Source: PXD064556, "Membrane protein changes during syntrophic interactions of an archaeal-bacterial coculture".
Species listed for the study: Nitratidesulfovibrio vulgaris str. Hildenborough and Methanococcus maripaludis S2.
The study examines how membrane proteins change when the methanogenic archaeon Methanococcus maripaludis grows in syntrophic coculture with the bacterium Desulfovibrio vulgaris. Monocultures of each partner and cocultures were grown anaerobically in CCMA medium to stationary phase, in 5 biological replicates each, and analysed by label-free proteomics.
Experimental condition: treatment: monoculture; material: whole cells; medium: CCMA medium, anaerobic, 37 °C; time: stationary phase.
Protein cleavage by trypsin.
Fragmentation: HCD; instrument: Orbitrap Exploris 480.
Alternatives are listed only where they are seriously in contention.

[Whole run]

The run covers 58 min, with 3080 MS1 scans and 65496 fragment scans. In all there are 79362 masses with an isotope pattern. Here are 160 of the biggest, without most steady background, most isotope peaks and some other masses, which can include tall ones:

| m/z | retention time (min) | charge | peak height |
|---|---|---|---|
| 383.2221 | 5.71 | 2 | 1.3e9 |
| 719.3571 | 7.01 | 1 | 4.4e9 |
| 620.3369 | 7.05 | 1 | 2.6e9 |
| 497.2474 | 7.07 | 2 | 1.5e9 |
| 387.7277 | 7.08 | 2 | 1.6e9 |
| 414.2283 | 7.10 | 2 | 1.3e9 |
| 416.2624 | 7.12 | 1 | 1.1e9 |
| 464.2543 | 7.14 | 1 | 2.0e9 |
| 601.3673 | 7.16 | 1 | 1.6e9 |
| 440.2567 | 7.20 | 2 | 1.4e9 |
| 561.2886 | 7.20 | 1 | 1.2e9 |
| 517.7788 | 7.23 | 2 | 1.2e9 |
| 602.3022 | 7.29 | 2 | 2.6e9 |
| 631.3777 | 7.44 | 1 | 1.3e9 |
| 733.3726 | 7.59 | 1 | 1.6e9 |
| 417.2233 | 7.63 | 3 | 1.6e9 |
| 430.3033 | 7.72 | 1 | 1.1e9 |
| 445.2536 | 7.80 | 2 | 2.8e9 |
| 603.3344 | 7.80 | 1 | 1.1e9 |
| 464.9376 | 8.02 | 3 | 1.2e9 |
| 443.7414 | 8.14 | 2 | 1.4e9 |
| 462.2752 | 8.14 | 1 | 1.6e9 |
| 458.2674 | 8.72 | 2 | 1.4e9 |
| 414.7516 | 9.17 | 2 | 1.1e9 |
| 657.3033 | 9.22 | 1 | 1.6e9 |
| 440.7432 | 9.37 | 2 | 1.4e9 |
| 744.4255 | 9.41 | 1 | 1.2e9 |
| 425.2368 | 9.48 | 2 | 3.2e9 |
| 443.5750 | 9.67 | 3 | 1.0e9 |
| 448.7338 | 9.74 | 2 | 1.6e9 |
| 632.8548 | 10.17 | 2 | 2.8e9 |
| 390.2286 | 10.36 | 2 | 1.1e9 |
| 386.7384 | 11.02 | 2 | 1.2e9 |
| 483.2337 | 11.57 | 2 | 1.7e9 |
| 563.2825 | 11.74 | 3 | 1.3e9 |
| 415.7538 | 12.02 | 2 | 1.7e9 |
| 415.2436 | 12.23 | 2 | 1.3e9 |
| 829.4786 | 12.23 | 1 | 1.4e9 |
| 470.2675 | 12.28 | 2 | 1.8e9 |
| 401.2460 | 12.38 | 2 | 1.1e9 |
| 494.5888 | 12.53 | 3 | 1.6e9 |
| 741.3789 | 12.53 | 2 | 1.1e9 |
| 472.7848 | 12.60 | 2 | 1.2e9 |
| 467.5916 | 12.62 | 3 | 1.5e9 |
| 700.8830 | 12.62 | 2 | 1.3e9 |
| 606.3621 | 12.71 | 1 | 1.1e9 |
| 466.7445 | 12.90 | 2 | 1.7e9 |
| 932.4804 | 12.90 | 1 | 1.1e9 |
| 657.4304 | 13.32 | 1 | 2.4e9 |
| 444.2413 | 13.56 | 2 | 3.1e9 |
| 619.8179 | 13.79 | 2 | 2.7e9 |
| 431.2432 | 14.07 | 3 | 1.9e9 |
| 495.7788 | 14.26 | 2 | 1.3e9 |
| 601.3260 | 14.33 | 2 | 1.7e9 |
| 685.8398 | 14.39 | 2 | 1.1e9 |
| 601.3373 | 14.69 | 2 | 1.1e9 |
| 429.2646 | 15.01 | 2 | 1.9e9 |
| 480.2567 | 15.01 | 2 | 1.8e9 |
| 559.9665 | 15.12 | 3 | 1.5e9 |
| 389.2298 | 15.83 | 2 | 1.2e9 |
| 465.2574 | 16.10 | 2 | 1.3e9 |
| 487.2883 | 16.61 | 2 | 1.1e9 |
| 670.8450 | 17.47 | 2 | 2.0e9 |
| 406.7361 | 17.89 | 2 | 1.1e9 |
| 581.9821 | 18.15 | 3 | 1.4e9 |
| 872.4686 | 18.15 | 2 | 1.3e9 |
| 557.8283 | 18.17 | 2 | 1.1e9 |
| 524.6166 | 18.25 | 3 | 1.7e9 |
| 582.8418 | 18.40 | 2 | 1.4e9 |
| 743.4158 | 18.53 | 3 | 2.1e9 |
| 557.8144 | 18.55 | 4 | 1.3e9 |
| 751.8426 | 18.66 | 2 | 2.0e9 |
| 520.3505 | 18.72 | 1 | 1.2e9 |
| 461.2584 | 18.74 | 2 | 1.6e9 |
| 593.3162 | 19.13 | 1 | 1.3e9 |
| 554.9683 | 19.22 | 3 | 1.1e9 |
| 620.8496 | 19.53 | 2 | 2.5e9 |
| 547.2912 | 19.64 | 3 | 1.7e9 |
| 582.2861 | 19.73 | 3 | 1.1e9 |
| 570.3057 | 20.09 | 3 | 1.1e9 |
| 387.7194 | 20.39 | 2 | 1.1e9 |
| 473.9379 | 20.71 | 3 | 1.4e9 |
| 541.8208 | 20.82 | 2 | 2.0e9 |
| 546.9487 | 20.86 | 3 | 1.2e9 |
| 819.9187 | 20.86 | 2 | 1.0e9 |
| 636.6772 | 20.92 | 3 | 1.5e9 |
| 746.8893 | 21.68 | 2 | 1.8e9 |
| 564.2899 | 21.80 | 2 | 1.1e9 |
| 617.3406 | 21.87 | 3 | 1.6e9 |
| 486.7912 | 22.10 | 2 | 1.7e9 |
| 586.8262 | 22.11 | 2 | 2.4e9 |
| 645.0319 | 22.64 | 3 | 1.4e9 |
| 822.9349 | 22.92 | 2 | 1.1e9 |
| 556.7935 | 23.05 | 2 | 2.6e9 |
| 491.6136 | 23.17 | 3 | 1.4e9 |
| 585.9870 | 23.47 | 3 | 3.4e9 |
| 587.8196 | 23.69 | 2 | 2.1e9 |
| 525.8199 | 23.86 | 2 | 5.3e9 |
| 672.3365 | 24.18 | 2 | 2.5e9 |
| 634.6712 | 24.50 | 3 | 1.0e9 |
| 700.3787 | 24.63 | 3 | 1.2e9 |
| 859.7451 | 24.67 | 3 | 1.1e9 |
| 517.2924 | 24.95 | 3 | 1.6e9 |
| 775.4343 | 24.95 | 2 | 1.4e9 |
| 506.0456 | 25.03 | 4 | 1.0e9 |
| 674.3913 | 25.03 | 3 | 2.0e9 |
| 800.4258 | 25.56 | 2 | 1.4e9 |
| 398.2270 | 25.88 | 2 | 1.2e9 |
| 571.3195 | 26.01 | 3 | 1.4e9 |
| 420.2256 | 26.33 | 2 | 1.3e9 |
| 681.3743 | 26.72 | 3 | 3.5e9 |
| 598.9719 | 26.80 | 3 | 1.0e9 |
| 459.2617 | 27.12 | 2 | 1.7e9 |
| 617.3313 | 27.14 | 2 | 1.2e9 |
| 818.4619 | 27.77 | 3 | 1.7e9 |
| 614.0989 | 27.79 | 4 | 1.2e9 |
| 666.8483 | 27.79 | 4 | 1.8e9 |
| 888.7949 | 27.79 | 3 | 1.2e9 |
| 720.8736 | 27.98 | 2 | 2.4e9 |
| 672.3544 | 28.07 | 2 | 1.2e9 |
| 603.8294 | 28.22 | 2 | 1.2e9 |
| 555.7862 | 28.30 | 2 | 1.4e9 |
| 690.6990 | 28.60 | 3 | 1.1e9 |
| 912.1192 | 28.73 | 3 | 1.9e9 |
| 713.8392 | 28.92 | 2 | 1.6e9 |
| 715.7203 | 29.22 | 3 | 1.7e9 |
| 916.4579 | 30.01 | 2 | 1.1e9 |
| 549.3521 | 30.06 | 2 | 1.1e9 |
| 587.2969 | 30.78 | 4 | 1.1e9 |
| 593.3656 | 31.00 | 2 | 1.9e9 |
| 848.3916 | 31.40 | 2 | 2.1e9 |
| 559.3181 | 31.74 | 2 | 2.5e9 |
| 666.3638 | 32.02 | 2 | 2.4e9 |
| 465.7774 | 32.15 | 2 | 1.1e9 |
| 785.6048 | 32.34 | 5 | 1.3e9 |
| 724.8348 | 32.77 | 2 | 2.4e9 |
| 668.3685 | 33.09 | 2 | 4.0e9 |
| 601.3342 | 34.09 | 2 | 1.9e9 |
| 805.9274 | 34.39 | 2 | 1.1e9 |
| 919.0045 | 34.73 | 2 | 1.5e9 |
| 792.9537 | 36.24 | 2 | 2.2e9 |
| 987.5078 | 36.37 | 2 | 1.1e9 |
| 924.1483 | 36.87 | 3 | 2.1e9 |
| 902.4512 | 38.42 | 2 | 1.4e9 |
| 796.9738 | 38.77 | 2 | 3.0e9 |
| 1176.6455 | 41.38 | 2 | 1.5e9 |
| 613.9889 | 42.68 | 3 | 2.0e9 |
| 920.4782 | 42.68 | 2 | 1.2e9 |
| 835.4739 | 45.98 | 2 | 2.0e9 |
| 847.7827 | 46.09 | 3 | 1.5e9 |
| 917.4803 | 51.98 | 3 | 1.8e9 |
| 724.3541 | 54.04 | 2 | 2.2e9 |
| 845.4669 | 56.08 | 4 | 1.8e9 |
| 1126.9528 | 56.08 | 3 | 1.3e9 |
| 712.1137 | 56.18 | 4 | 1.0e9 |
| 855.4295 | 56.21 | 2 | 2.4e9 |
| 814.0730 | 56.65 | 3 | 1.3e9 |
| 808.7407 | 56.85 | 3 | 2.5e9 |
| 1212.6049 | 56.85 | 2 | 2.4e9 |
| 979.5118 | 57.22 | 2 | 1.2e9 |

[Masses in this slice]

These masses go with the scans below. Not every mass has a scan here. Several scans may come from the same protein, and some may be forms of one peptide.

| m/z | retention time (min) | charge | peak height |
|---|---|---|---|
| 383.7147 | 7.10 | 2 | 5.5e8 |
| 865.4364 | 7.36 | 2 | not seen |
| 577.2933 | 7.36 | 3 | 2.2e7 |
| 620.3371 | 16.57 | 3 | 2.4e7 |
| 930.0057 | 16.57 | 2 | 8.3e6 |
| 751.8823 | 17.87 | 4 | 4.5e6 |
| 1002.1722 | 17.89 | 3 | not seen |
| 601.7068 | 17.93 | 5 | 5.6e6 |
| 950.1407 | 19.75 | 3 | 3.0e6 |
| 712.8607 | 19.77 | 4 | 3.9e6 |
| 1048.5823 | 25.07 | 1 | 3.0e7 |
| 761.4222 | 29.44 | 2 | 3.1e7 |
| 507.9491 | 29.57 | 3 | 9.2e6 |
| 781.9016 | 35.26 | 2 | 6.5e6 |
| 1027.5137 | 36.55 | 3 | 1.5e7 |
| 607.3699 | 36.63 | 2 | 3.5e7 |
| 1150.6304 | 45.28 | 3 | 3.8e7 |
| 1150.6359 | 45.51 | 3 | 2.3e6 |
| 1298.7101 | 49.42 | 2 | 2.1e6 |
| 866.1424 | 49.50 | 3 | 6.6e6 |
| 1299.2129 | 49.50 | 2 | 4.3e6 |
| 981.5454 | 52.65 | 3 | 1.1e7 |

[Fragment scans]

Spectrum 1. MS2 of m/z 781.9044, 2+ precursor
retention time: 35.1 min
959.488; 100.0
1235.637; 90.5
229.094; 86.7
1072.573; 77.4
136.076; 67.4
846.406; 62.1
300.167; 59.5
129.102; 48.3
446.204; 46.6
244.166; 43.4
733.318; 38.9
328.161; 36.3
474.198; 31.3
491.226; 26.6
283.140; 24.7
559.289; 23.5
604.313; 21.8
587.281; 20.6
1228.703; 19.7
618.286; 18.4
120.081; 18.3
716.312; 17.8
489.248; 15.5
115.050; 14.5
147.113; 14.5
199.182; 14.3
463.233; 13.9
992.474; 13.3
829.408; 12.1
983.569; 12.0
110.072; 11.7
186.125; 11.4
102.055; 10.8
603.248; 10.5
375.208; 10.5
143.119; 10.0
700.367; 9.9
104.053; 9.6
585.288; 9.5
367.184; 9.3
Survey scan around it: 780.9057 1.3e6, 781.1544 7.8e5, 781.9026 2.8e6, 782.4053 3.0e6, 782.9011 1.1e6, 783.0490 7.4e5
Peaks accounted for:
* 147.113 = y1 +K
* 244.166 = y2 +P
* 375.208 = y3 +M
* 489.248 = y4 +N
* 618.286 = y5 +E
* 733.318 = y6 +D
* 846.406 = y7 +I
* 959.488 = y8 +I
* 1072.573 = y9 +I
* 1235.637 = y10 +Y
* 115.050 = b2 +GG
* 229.094 = b3 +N
* 328.161 = b4 +V
* 491.226 = b5 +Y
* 604.313 = b6 +I
* 129.102 = y1-H2O
* 474.198 = b5-NH3
* 587.281 = b6-NH3
* 700.367 = b7-NH3
* 300.167 = a4
* 463.233 = a5
* 102.055 = immonium E
* 104.053 = immonium M
* 136.076 = immonium Y
ID: GGNVYIIIDENMPK
Estimated probability: 0.99

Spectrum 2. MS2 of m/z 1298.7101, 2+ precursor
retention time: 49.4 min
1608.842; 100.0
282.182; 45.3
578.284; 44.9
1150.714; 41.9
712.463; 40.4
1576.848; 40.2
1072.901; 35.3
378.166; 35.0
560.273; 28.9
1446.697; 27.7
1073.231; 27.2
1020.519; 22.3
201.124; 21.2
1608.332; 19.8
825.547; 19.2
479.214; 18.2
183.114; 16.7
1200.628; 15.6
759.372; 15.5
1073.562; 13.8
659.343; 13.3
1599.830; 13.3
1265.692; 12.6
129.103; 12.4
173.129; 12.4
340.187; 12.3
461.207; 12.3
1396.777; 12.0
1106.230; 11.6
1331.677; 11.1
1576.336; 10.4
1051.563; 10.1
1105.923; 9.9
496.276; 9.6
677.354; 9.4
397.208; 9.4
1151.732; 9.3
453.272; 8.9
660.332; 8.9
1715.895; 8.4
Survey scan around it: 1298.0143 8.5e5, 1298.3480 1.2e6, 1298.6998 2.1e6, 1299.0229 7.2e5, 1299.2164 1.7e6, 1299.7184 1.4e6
Peaks accounted for:
* 712.463 = y6
* 825.547 = y7 +I
* 1150.714 = y10 +PID
* 1396.777 = y12 +MD
* 759.372 = b7
* 1200.628 = b11
* 1331.677 = b12 +M
* 1446.697 = b13 +D
* 129.103 = y1-H2O
* 397.208 = b4-H2O
* 340.187 = internal PLE
* 453.272 = internal IPLE
ID: TAIEMNVVDKVMDPIDIPLEIIK
Estimated probability: 0.45
Close rivals: TAIEMNVVDKVMDPLDIPLEIIK [0.45]

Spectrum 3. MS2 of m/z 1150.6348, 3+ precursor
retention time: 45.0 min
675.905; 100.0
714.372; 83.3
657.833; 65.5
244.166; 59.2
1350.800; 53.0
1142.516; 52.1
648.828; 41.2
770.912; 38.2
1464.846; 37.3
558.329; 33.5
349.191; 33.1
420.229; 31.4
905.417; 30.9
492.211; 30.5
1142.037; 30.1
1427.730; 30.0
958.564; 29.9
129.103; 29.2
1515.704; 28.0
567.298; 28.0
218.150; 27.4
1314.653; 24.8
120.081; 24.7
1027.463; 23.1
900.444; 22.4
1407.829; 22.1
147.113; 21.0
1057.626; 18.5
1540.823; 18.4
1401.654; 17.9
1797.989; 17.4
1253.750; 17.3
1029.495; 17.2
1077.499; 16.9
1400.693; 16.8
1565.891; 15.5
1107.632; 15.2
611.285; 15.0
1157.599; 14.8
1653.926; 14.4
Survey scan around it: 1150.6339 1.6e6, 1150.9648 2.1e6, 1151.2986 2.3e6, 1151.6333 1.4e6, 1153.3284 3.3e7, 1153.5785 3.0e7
Peaks accounted for:
* 147.113 = y1 +K
* 244.166 = y2 +P
* 558.329 = y5 +SNI
* 958.564 = y9
* 1057.626 = y10 +V
* 1253.750 = y12 +PV
* 1350.800 = y13 +P
* 675.905 = y13 2+
* 1407.829 = y14 +G
* 1464.846 = y15 +G
* 1565.891 = y16 +T
* 1314.653 = b13
* 657.833 = b13 2+
* 1427.730 = b14 +I
* 714.372 = b14 2+
* 1540.823 = b15 +L
* 770.912 = b15 2+
* 1653.926 = b16 +I
* 129.103 = y1-H2O
* 648.828 = b13-H2O 2+
ID: TSGLSPEKLNDTAILIGSSTGGPPVVSSIISNIPK
Estimated probability: 0.90
Probable second peptide in the scan: FTQDFFDENKEWFFAMAK (2+), giving y2 218.150, y3 349.191, y4 420.229, b4 492.211, y5 567.298, y7 900.444, y8 1029.495, y12 1515.704

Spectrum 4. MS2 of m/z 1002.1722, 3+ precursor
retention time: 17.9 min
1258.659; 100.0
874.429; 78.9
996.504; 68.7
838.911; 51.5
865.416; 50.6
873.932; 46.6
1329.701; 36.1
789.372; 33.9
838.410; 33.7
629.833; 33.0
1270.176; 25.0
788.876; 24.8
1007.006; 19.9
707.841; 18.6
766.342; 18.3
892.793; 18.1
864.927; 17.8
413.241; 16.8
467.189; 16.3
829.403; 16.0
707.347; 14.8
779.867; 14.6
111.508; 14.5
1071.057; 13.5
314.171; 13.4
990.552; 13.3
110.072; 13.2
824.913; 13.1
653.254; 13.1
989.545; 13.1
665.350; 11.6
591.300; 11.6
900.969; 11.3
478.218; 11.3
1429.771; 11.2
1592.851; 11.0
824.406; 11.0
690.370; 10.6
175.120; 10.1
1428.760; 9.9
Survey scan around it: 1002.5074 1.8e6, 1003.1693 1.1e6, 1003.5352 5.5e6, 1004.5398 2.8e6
Peaks accounted for:
* 175.120 = y1 +R
* 989.545 = y8
* 1258.659 = y11 +PGD
* 629.833 = y11 2+
* 1329.701 = y12 +A
* 665.350 = y12 2+
* 1428.760 = y13 +V
* 467.189 = b4
* 653.254 = b6 +GE
* 766.342 = b7 +I
* 865.416 = b8 +V
* 707.347 = b13 2+
* 788.876 = b14 2+ +Y
* 838.410 = b15 2+ +V
* 873.932 = b16 2+ +A
* 779.867 = b14-H2O 2+
* 829.403 = b15-H2O 2+
* 864.927 = b16-H2O 2+
* 996.504 = p-NH3 3+
* 110.072 = immonium H
* 789.372 = b14 2+ 13C
* 838.911 = b15 2+ 13C
* 874.429 = b16 2+ 13C
* 990.552 = y8 13C
* 1429.771 = y13 13C
ID: EAEHGEIVKPDHAYVAPGDSQMVLQKR
Estimated probability: 0.90

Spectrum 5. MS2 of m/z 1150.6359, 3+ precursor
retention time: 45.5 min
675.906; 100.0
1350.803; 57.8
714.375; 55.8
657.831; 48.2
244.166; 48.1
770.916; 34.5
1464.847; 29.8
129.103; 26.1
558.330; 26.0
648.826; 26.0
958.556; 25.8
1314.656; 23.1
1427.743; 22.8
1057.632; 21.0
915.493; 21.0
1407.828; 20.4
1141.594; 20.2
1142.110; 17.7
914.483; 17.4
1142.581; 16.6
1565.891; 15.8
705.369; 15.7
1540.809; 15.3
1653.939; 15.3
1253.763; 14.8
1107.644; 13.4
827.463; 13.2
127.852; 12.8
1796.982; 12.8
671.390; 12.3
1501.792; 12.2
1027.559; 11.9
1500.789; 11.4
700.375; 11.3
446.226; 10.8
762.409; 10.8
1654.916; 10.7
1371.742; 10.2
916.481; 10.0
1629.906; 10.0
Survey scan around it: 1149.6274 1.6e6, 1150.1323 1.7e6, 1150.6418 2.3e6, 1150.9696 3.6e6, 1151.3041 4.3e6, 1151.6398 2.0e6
The same precursor as scan 3. Recurring here: scan 3's y9, y10, y12, y13, y13 2+, y14, y15 and y16.
Peaks accounted for:
* 244.166 = y2 +PK
* 558.330 = y5 +SNI
* 958.556 = y9
* 1057.632 = y10 +V
* 1253.763 = y12 +PV
* 1350.803 = y13 +P
* 675.906 = y13 2+
* 1407.828 = y14 +G
* 1464.847 = y15 +G
* 1565.891 = y16 +T
* 1796.982 = y19 +GSS
* 446.226 = b5
* 1027.559 = b10
* 1142.581 = b11 +D
* 1314.656 = b13 +TA
* 657.831 = b13 2+
* 1427.743 = b14 +I
* 714.375 = b14 2+
* 1540.809 = b15 +L
* 770.916 = b15 2+
* 827.463 = b16 2+ +I
* 129.103 = y1-H2O
* 648.826 = b13-H2O 2+
* 705.369 = b14-H2O 2+
* 762.409 = b15-NH3 2+
ID: TSGLSPEKLNDTAILIGSSTGGPPVVSSIISNIPK
Estimated probability: 0.90

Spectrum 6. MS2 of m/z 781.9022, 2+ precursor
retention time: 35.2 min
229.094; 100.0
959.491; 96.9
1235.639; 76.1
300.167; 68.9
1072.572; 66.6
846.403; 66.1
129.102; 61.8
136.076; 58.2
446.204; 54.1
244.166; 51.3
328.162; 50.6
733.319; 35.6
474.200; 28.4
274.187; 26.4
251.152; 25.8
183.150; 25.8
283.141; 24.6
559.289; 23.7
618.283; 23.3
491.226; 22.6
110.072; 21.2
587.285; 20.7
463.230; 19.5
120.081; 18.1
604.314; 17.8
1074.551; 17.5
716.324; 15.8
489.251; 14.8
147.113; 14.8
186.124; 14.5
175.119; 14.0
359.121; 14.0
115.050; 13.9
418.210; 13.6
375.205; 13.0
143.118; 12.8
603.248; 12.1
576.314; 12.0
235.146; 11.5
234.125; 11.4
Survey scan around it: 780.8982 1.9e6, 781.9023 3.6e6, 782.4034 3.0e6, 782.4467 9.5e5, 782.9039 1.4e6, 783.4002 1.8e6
Same precursor as scan 1 and at about the same time. Recurring here: scan 1's y2, y3, y4, y6, y7, y8, y9 and y10.
Peaks accounted for:
* 147.113 = y1 +K
* 244.166 = y2 +P
* 375.205 = y3 +M
* 489.251 = y4 +N
* 733.319 = y6 +DE
* 846.403 = y7 +I
* 959.491 = y8 +I
* 1072.572 = y9 +I
* 1235.639 = y10 +Y
* 115.050 = b2 +GG
* 229.094 = b3 +N
* 328.162 = b4 +V
* 491.226 = b5 +Y
* 604.314 = b6 +I
* 1074.551 = b10
* 129.102 = y1-H2O
* 474.200 = b5-NH3
* 587.285 = b6-NH3
* 300.167 = a4
* 463.230 = a5
* 576.314 = a6
* 359.121 = internal DEN
* 136.076 = immonium Y
ID: GGNVYIIIDENMPK
Estimated probability: 0.99

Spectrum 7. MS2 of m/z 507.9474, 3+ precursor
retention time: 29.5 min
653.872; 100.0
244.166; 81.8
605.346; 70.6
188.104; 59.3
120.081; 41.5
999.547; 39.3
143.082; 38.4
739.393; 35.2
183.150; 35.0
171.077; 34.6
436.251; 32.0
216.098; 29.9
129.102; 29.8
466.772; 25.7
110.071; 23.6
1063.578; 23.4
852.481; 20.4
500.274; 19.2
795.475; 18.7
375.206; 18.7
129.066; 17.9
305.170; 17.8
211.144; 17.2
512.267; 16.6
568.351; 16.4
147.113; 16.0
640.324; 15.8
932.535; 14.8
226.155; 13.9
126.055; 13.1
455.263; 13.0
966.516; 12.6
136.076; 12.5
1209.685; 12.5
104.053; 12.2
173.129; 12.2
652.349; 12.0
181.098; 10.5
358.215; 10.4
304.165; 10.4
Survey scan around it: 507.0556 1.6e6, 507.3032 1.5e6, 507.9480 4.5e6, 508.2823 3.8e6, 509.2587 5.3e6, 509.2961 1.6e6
Peaks accounted for:
* 147.113 = y1 +K
* 244.166 = y2 +P
* 375.206 = y3 +M
* 512.267 = y4 +H
* 640.324 = y5 +Q
* 739.393 = y6 +V
* 852.481 = y7 +I
* 999.547 = y8 +F
* 500.274 = y8 2+
* 1209.685 = y10 +PI
* 605.346 = y10 2+
* 653.872 = y11 2+ +P
* 436.251 = y11 3+
* 216.098 = b2 +NT
* 129.102 = y1-H2O
* 226.155 = y2-H2O
* 652.349 = b6-H2O
* 183.150 = internal PI-CO
* 211.144 = internal PI
* 358.215 = internal PIF
* 455.263 = internal PPIF
* 568.351 = internal PPIFI
* 104.053 = immonium M
* 110.071 = immonium H
* 120.081 = immonium F
ID: NTPPIFIVQHMPK
Estimated probability: 0.99

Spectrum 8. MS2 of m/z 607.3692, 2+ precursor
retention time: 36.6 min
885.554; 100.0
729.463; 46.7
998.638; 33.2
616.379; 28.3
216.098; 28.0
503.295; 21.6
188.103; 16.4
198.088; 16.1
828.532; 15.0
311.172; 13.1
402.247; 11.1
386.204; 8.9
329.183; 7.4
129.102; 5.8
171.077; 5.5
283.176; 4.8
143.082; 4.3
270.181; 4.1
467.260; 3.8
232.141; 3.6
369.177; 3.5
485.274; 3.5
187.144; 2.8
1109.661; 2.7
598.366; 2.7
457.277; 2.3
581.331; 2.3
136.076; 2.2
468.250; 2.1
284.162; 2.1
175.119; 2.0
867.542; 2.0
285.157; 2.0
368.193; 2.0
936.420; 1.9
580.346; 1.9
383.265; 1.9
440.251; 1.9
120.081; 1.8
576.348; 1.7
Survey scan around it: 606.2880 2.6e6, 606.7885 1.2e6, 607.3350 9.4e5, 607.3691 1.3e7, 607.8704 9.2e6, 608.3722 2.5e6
Peaks accounted for:
* 175.119 = y1 +R
* 232.141 = y2 +G
* 402.247 = y4 +GI
* 503.295 = y5 +T
* 616.379 = y6 +L
* 729.463 = y7 +L
* 828.532 = y8 +V
* 885.554 = y9 +G
* 998.638 = y10 +I
* 216.098 = b2 +NT
* 329.183 = b3 +I
* 386.204 = b4 +G
* 485.274 = b5 +V
* 867.542 = y9-H2O
* 198.088 = b2-H2O
* 311.172 = b3-H2O
* 368.193 = b4-H2O
* 369.177 = b4-NH3
* 467.260 = b5-H2O
* 468.250 = b5-NH3
* 580.346 = b6-H2O
* 581.331 = b6-NH3
* 188.103 = a2
* 457.277 = a5
* 270.181 = internal IGV
* 383.265 = internal IGVL
ID: NTIGVLLTGIGR
Estimated probability: 0.75
Close rivals: NTIGVILTGIGR [0.25]

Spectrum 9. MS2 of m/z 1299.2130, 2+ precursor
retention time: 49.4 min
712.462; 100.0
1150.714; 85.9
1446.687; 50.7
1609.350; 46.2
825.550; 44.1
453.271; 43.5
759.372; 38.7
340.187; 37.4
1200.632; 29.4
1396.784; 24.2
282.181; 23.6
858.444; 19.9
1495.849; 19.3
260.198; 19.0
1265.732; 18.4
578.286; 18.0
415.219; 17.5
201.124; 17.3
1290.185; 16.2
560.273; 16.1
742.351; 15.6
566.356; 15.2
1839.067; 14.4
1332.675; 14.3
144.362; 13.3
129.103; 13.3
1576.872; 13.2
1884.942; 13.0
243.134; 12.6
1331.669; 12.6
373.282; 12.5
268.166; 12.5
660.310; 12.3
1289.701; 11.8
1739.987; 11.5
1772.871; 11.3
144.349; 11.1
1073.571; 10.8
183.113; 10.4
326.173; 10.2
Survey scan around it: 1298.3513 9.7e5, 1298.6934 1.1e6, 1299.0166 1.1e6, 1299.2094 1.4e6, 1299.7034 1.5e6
Peaks accounted for:
* 260.198 = y2 +IK
* 373.282 = y3 +I
* 712.462 = y6 +PLE
* 825.550 = y7 +I
* 1150.714 = y10 +PID
* 1265.732 = y11 +D
* 1396.784 = y12 +M
* 1495.849 = y13 +V
* 415.219 = b4
* 660.310 = b6 +MN
* 759.372 = b7 +V
* 858.444 = b8 +V
* 1200.632 = b11 +DKV
* 1331.669 = b12 +M
* 1446.687 = b13 +D
* 1884.942 = b17
* 129.103 = y1-H2O
* 268.166 = b3-H2O
* 742.351 = b7-NH3
* 1289.701 = p-H2O 2+
* 1290.185 = p-NH3 2+
* 243.134 = internal IE
* 326.173 = internal DPI
* 340.187 = internal PLE
* 453.271 = internal IPLE
* 566.356 = internal PLEII
* 1332.675 = b12 13C
ID: TAIEMNVVDKVMDPIDIPLEIIK as its M+1 isotope
Estimated probability: 0.50
Close rivals: TAIEMNVVDKVMDPLDIPLEIIK as its M+1 isotope [0.50]

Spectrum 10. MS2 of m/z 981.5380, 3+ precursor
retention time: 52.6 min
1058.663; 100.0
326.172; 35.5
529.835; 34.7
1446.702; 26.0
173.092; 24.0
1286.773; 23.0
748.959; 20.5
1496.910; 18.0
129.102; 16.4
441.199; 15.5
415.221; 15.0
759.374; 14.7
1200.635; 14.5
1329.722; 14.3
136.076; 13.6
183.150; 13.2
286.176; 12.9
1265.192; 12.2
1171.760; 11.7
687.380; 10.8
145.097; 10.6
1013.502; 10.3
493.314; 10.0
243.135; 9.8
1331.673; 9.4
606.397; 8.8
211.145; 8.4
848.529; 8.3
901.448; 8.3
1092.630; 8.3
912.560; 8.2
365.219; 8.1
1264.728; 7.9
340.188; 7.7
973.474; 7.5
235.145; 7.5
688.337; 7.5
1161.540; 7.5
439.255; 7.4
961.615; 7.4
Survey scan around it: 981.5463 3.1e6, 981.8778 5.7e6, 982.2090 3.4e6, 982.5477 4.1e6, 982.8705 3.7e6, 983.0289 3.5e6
Peaks accounted for:
* 365.219 = y3 +FAK
* 493.314 = y4 +K
* 606.397 = y5 +I
* 848.529 = y7 +EI
* 961.615 = y8 +L
* 1058.663 = y9 +P
* 529.835 = y9 2+
* 1171.760 = y10 +I
* 1286.773 = y11 +D
* 1496.910 = y13 +PI
* 748.959 = y13 2+
* 1092.630 = y19 2+
* 173.092 = b2 +TA
* 286.176 = b3 +I
* 415.221 = b4 +E
* 759.374 = b7 +MNV
* 973.474 = b9 +VD
* 1200.635 = b11 +KV
* 1331.673 = b12 +M
* 1446.702 = b13 +D
* 129.102 = y1-H2O
* 145.097 = a2
* 183.150 = internal PI-CO
* 211.145 = internal PI
* 243.135 = internal IE
* 326.172 = internal DPI
* 340.188 = internal PLE
* 439.255 = internal PIDI
* 441.199 = internal DPID
ID: TAIEMNVVDKVMDPIDIPLEIIKFAK
Estimated probability: 0.50
Close rivals: TAIEMNVVDKVMDPLDIPLEIIKFAK [0.50]

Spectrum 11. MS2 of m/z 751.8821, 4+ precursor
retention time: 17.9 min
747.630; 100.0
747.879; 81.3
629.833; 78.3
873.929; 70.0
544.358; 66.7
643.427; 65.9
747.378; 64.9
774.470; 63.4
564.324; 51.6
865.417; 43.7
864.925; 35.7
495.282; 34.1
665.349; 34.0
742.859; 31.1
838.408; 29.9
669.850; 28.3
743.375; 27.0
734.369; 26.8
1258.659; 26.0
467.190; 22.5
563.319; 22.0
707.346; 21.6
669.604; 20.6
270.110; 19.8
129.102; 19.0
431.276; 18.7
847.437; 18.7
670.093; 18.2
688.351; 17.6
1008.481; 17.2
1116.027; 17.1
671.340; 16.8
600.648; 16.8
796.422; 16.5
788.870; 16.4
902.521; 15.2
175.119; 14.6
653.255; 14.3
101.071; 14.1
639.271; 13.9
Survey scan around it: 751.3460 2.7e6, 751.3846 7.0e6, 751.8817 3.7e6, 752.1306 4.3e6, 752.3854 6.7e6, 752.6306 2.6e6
Same neutral mass as scan 4, at another charge and at about the same time. The peaks in common include that scan's b13 2+, b14 2+, b15 2+, b16 2+, y1, y11, y11 2+ and y12 2+.
Peaks accounted for:
* 175.119 = y1 +R
* 431.276 = y3 +QK
* 544.358 = y4 +L
* 643.427 = y5 +V
* 774.470 = y6 +M
* 902.521 = y7 +Q
* 495.282 = y8 2+ +S
* 1258.659 = y11 +PGD
* 629.833 = y11 2+
* 665.349 = y12 2+ +A
* 796.422 = y14 2+ +YV
* 600.648 = y16 3+ +HA
* 671.340 = y18 3+ +PD
* 669.604 = y24 4+
* 467.190 = b4
* 653.255 = b6 +GE
* 865.417 = b8 +IV
* 707.346 = b13 2+
* 788.870 = b14 2+ +Y
* 838.408 = b15 2+ +V
* 873.929 = b16 2+ +A
* 1008.481 = b19 2+ +PGD
* 1116.027 = b21 2+ +SQ
* 864.925 = b16-H2O 2+
* 747.378 = p-H2O 4+
* 747.630 = p-NH3 4+
* 270.110 = internal PGD
* 101.071 = immonium Q
* 669.850 = y24 4+ 13C
* 747.879 = p-NH3 4+ 13C
ID: EAEHGEIVKPDHAYVAPGDSQMVLQKR
Estimated probability: 0.99

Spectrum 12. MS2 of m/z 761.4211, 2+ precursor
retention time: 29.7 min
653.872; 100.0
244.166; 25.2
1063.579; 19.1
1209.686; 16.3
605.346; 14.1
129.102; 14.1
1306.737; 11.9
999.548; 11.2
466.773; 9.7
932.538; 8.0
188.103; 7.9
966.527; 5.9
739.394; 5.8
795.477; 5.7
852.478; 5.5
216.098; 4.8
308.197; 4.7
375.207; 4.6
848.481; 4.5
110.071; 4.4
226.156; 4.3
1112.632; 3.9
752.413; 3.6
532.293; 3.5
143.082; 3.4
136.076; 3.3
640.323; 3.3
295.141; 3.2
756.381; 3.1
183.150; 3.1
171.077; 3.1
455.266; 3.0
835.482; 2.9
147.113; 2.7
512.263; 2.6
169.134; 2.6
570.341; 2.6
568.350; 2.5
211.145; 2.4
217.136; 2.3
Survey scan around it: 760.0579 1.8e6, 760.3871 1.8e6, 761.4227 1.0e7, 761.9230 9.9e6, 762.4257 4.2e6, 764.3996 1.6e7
The same neutral mass as scan 7, in a different charge state and at about the same time. The peaks in common include that scan's y4, y5, y6, y7, y8, y10, y10 2+ and y11 2+.
Peaks accounted for:
* 147.113 = y1 +K
* 244.166 = y2 +P
* 375.207 = y3 +M
* 512.263 = y4 +H
* 640.323 = y5 +Q
* 739.394 = y6 +V
* 852.478 = y7 +I
* 999.548 = y8 +F
* 1112.632 = y9 +I
* 1209.686 = y10 +P
* 605.346 = y10 2+
* 1306.737 = y11 +P
* 653.872 = y11 2+
* 216.098 = b2 +NT
* 129.102 = y1-H2O
* 226.156 = y2-H2O
* 295.141 = b3-H2O
* 188.103 = a2
* 752.413 = p-H2O 2+
* 183.150 = internal PI-CO
* 211.145 = internal PI
* 308.197 = internal PPI
* 455.266 = internal PPIF
* 568.350 = internal PPIFI
* 110.071 = immonium H
ID: NTPPIFIVQHMPK
Estimated probability: 0.99

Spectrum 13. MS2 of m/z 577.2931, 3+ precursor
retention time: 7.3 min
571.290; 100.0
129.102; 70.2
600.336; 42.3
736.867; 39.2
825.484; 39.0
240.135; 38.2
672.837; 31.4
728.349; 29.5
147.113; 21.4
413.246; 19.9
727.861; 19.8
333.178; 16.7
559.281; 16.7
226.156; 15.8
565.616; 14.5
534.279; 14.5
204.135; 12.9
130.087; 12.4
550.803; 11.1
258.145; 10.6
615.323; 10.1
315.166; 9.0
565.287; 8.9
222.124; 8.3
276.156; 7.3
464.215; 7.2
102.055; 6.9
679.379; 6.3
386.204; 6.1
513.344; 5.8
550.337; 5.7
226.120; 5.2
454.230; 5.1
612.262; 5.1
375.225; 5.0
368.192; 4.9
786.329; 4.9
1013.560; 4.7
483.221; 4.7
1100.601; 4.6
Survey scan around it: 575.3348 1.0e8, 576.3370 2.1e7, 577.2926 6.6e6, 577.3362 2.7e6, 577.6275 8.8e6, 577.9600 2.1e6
Peaks accounted for:
* 147.113 = y1 +K
* 276.156 = y2 +E
* 375.225 = y3 +V
* 600.336 = y5 +PQ
* 825.484 = y7 +PK
* 413.246 = y7 2+
* 1013.560 = y9 +ST
* 1100.601 = y10 +S
* 550.803 = y10 2+
* 615.323 = y11 2+ +E
* 672.837 = y12 2+ +D
* 736.867 = y13 2+ +Q
* 534.279 = y14 3+ +K
* 258.145 = b2 +EK
* 386.204 = b3 +Q
* 727.861 = b13 2+
* 129.102 = y1-H2O
* 130.087 = y1-NH3
* 728.349 = y13-NH3 2+
* 240.135 = b2-H2O
* 368.192 = b3-H2O
* 483.221 = b4-H2O
* 612.262 = b5-H2O
* 786.329 = b7-H2O
* 102.055 = a1
* 571.290 = p-H2O 3+
* 226.120 = internal PQ
* 226.156 = internal PK
* 454.230 = internal PQVE
* 550.337 = internal PKPQV
* 679.379 = internal PKPQVE
ID: EKQDESSTPKPQVEK
Estimated probability: 0.99

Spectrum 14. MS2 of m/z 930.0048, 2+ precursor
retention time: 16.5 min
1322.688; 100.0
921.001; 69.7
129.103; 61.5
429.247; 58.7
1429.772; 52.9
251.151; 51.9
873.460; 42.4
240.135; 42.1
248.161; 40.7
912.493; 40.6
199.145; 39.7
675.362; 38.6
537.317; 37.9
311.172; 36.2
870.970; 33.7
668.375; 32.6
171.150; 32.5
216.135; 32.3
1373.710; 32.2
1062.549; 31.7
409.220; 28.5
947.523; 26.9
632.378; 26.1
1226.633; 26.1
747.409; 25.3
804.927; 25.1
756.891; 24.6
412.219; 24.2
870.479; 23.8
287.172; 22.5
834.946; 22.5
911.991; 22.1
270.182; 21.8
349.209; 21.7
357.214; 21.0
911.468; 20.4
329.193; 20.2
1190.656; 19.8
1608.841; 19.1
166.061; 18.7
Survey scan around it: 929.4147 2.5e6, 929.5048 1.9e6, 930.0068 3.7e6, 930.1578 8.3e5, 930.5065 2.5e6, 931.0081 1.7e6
Peaks accounted for:
* 248.161 = y2 +TK
* 1322.688 = y12
* 1608.841 = y15 +GTK
* 804.927 = y15 2+
* 873.460 = y16 2+ +H
* 251.151 = b2 +IH
* 409.220 = b4 +GT
* 537.317 = b5 +K
* 675.362 = b13 2+
* 756.891 = b14 2+ +Y
* 129.103 = y1-H2O
* 921.001 = p-H2O 2+
* 287.172 = internal GTK
ID: IHGTKPTVDVTAEYVTK
Estimated probability: 0.90

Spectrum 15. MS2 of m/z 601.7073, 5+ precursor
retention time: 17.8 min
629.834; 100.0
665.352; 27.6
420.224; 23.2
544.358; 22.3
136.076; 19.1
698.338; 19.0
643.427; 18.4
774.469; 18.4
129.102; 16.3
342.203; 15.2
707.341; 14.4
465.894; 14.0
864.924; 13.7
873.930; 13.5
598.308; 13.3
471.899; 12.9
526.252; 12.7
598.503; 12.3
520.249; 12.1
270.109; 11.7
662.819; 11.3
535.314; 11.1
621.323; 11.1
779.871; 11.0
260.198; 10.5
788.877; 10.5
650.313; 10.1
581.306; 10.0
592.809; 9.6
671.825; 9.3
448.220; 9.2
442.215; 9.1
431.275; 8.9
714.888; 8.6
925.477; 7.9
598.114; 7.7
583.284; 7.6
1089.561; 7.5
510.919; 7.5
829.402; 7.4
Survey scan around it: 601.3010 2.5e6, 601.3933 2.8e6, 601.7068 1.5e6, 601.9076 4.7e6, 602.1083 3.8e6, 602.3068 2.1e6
Same neutral mass as scan 11, at another charge and at about the same time. Recurring here: that scan's b14 2+, b16 2+, y3, y4, y5, y6, y11 2+ and y12 2+.
Peaks accounted for:
* 431.275 = y3 +QKR
* 544.358 = y4 +L
* 643.427 = y5 +V
* 774.469 = y6 +M
* 581.306 = y10 2+
* 629.834 = y11 2+ +P
* 420.224 = y11 3+
* 665.352 = y12 2+ +A
* 714.888 = y13 2+ +V
* 671.825 = b12 2+
* 448.220 = b12 3+
* 707.341 = b13 2+ +A
* 471.899 = b13 3+
* 788.877 = b14 2+ +Y
* 526.252 = b14 3+
* 873.930 = b16 2+ +VA
* 621.323 = y11-NH3 2+
* 662.819 = b12-H2O 2+
* 698.338 = b13-H2O 2+
* 779.871 = b14-H2O 2+
* 829.402 = b15-H2O 2+
* 864.924 = b16-H2O 2+
* 270.109 = internal PGD
* 342.203 = internal EIV
* 136.076 = immonium Y
ID: EAEHGEIVKPDHAYVAPGDSQMVLQKR
Estimated probability: 0.90

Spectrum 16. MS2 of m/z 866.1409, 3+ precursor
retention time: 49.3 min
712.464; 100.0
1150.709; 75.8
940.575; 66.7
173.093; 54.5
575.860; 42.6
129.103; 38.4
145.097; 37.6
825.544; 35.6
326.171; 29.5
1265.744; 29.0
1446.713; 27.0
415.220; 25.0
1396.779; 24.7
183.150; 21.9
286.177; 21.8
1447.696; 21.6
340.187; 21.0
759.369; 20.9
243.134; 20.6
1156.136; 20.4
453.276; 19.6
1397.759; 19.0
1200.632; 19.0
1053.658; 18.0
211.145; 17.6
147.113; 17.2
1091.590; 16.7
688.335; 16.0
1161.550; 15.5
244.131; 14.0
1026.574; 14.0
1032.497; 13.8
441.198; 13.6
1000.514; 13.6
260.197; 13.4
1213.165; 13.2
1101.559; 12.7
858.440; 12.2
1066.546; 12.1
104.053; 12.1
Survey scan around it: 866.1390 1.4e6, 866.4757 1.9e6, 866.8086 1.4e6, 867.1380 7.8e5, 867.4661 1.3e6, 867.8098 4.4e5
Peaks accounted for:
* 147.113 = y1 +K
* 260.197 = y2 +I
* 712.464 = y6
* 825.544 = y7 +I
* 940.575 = y8 +D
* 1053.658 = y9 +I
* 1150.709 = y10 +P
* 575.860 = y10 2+
* 1265.744 = y11 +D
* 1396.779 = y12 +M
* 1091.590 = y19 2+
* 173.093 = b2 +TA
* 286.177 = b3 +I
* 415.220 = b4 +E
* 759.369 = b7 +MNV
* 858.440 = b8 +V
* 1101.559 = b10 +DK
* 1200.632 = b11 +V
* 1446.713 = b13 +MD
* 129.103 = y1-H2O
* 145.097 = a2
* 183.150 = internal PI-CO
* 211.145 = internal PI
* 243.134 = internal IE
* 244.131 = internal DK
* 326.171 = internal DPI
* 340.187 = internal PLE
* 441.198 = internal DPID
* 104.053 = immonium M
ID: TAIEMNVVDKVMDPIDIPLEIIK
Estimated probability: 0.50
Close rivals: TAIEMNVVDKVMDPLDIPLEIIK [0.50]

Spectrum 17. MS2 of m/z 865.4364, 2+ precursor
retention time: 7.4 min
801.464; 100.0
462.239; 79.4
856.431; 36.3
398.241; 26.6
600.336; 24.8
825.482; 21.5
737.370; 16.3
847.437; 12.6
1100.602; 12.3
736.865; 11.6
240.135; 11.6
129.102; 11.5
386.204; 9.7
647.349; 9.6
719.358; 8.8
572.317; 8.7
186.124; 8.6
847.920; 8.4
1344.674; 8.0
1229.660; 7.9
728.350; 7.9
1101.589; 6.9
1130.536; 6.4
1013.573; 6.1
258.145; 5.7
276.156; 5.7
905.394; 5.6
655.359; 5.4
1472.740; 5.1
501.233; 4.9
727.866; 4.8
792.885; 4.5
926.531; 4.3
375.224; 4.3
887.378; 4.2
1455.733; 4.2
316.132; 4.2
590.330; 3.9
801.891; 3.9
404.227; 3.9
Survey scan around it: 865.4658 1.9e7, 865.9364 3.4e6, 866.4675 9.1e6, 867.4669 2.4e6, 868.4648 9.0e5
Same neutral mass as scan 13, at another charge and at about the same time. The peaks in common include that scan's b13 2+, y2, y3, y5, y7, y9, y10 and y13 2+.
Peaks accounted for:
* 276.156 = y2 +EK
* 375.224 = y3 +V
* 600.336 = y5 +PQ
* 825.482 = y7 +PK
* 926.531 = y8 +T
* 1013.573 = y9 +S
* 1100.602 = y10 +S
* 1229.660 = y11 +E
* 1344.674 = y12 +D
* 1472.740 = y13 +Q
* 736.865 = y13 2+
* 258.145 = b2 +EK
* 386.204 = b3 +Q
* 501.233 = b4 +D
* 905.394 = b8
* 1130.536 = b10 +PK
* 727.866 = b13 2+ +PQV
* 129.102 = y1-H2O
* 728.350 = y13-NH3 2+
* 240.135 = b2-H2O
* 887.378 = b8-H2O
* 719.358 = b13-NH3 2+
* 856.431 = p-H2O 2+
* 737.370 = y13 2+ 13C
ID: EKQDESSTPKPQVEK
Estimated probability: 0.99

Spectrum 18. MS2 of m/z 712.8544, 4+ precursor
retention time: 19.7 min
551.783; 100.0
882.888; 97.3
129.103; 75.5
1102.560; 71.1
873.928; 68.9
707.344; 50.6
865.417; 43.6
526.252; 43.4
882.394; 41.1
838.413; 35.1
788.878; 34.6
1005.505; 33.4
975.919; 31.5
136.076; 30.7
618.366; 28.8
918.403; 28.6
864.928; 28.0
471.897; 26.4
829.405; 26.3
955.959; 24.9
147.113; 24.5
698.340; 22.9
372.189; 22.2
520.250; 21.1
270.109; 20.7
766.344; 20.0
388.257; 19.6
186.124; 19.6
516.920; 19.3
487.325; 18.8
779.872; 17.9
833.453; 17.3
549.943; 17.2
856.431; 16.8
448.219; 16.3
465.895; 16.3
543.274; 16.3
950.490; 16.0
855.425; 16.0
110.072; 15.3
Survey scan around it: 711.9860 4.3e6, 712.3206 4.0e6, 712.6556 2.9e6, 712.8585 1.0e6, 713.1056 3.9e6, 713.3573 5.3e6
Relative to scan 4, this peptide measures about 156.11 Da lighter. Shared peaks include scan 4's b7, b13 2+, b14 2+, b15 2+ and b16 2+. Shifted by that mass, divided by the ion's charge: that scan's y8 to 833.453 (y7 here), y11 to 1102.560 (y10 here), y11 2+ to 551.783 (y10 2+ here).
Peaks accounted for:
* 147.113 = y1 +K
* 388.257 = y3 +LQ
* 487.325 = y4 +V
* 618.366 = y5 +M
* 833.453 = y7 +SQ
* 1005.505 = y9 +GD
* 1102.560 = y10 +P
* 551.783 = y10 2+
* 766.344 = b7
* 448.219 = b12 3+
* 707.344 = b13 2+ +A
* 471.897 = b13 3+
* 788.878 = b14 2+ +Y
* 526.252 = b14 3+
* 838.413 = b15 2+ +V
* 873.928 = b16 2+ +A
* 129.103 = y1-H2O
* 543.274 = y10-NH3 2+
* 698.340 = b13-H2O 2+
* 779.872 = b14-H2O 2+
* 829.405 = b15-H2O 2+
* 864.928 = b16-H2O 2+
* 270.109 = internal PGD
* 110.072 = immonium H
* 136.076 = immonium Y
ID: EAEHGEIVKPDHAYVAPGDSQMVLQK
Estimated probability: 0.99

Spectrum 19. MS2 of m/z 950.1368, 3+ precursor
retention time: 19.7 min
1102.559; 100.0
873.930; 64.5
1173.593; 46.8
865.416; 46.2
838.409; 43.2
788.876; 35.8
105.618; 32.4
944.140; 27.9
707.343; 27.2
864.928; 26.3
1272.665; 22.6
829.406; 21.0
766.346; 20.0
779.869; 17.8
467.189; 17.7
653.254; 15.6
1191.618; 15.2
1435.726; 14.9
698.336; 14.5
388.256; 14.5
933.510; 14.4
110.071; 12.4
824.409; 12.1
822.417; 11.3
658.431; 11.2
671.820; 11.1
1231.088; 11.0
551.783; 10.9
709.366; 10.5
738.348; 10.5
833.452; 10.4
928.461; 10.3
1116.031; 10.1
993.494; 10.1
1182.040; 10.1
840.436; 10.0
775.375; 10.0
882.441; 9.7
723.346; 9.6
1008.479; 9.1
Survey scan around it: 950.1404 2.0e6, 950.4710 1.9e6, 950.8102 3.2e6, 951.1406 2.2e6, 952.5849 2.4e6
Same neutral mass as scan 18, at another charge and at about the same time. Recurring here: that scan's b13 2+, b14 2+, b15 2+, b16 2+, y3, y7, y10 and y10 2+.
Peaks accounted for:
* 388.256 = y3 +LQK
* 833.452 = y7
* 1102.559 = y10 +PGD
* 551.783 = y10 2+
* 1173.593 = y11 +A
* 1272.665 = y12 +V
* 1435.726 = y13 +Y
* 822.417 = y15 2+ +HA
* 928.461 = y17 2+ +PD
* 1191.618 = y22 2+
* 840.436 = y23 3+ +H
* 467.189 = b4
* 653.254 = b6 +GE
* 766.346 = b7 +I
* 865.416 = b8 +V
* 993.494 = b9 +K
* 671.820 = b12 2+ +PDH
* 707.343 = b13 2+ +A
* 788.876 = b14 2+ +Y
* 838.409 = b15 2+ +V
* 873.930 = b16 2+ +A
* 1008.479 = b19 2+ +PGD
* 1116.031 = b21 2+ +SQ
* 1231.088 = b23 2+ +MV
* 709.366 = y13-H2O 2+
* 698.336 = b13-H2O 2+
* 779.869 = b14-H2O 2+
* 829.406 = b15-H2O 2+
* 864.928 = b16-H2O 2+
* 738.348 = a7
* 944.140 = p-H2O 3+
* 110.071 = immonium H
ID: EAEHGEIVKPDHAYVAPGDSQMVLQK
Estimated probability: 0.99

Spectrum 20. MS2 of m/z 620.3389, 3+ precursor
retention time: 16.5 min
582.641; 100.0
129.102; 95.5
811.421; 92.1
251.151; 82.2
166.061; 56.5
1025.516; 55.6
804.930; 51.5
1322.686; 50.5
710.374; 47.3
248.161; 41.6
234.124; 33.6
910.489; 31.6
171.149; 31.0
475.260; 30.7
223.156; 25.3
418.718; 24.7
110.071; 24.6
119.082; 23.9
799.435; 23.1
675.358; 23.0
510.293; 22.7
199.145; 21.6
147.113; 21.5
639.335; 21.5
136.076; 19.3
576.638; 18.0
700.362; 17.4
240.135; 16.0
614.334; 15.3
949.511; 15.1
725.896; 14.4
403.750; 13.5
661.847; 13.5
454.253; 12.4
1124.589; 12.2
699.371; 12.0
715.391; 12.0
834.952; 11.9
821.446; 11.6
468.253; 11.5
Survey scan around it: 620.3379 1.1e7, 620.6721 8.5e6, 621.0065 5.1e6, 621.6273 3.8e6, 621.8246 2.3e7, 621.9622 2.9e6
Same neutral mass as scan 14, in a different charge state and at about the same time. The peaks in common include scan 14's b2, b13 2+, y2, y12 and y15 2+.
Peaks accounted for:
* 147.113 = y1 +K
* 248.161 = y2 +T
* 510.293 = y4 +YV
* 639.335 = y5 +E
* 710.374 = y6 +A
* 811.421 = y7 +T
* 910.489 = y8 +V
* 1025.516 = y9 +D
* 1124.589 = y10 +V
* 1322.686 = y12 +PT
* 661.847 = y12 2+
* 725.896 = y13 2+ +K
* 804.930 = y15 2+ +GT
* 582.641 = y16 3+ +H
* 251.151 = b2 +IH
* 949.511 = b9
* 475.260 = b9 2+
* 675.358 = b13 2+
* 129.102 = y1-H2O
* 223.156 = a2
* 614.334 = p-H2O 3+
* 110.071 = immonium H
* 136.076 = immonium Y
ID: IHGTKPTVDVTAEYVTK
Estimated probability: 0.99

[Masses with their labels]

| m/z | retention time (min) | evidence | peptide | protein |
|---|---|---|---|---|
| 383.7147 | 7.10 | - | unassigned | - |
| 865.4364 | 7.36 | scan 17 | EKQDESSTPKPQVEK | cheB |
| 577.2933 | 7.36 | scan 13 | EKQDESSTPKPQVEK | cheB |
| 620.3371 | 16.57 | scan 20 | IHGTKPTVDVTAEYVTK | cheB |
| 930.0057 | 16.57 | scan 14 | IHGTKPTVDVTAEYVTK | cheB |
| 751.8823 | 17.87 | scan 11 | EAEHGEIVKPDHAYVAPGDSQMVLQKR | cheB |
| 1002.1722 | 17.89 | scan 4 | EAEHGEIVKPDHAYVAPGDSQMVLQKR | cheB |
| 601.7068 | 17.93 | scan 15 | EAEHGEIVKPDHAYVAPGDSQMVLQKR | cheB |
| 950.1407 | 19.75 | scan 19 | EAEHGEIVKPDHAYVAPGDSQMVLQK | cheB |
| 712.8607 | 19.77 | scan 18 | EAEHGEIVKPDHAYVAPGDSQMVLQK | cheB |
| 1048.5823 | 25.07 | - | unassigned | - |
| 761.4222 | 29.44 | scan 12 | NTPPIFIVQHMPK | cheB |
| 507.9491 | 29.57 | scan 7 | NTPPIFIVQHMPK | cheB |
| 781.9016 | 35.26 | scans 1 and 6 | GGNVYIIIDENMPK | cheB |
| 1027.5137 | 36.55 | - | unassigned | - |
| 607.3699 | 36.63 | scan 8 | NTIGVLLTGIGR (I or L uncertain) | cheB |
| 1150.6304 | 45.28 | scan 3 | TSGLSPEKLNDTAILIGSSTGGPPVVSSIISNIPK | cheB |
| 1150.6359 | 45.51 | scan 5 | TSGLSPEKLNDTAILIGSSTGGPPVVSSIISNIPK | cheB |
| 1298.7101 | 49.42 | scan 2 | TAIEMNVVDKVMDPIDIPLEIIK (I or L uncertain) | cheB |
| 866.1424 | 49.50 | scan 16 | TAIEMNVVDKVMDPIDIPLEIIK (I or L uncertain) | cheB |
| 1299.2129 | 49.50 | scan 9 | TAIEMNVVDKVMDPIDIPLEIIK as its M+1 isotope (I or L uncertain) | cheB |
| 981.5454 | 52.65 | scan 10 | TAIEMNVVDKVMDPIDIPLEIIKFAK (I or L uncertain) | cheB |

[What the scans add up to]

- Scans 1, 2, 3, 4, 5, 6, 7, 8, 9, 10, 11, 12, 13, 14, 15, 16, 17, 18, 19 and 20: 10 peptides of Protein-glutamate methylesterase/protein-glutamine glutaminase (cheB, P62647). These scans cover residues 149-211, 231-288, 293-304 and 336-361 of its 365 residues.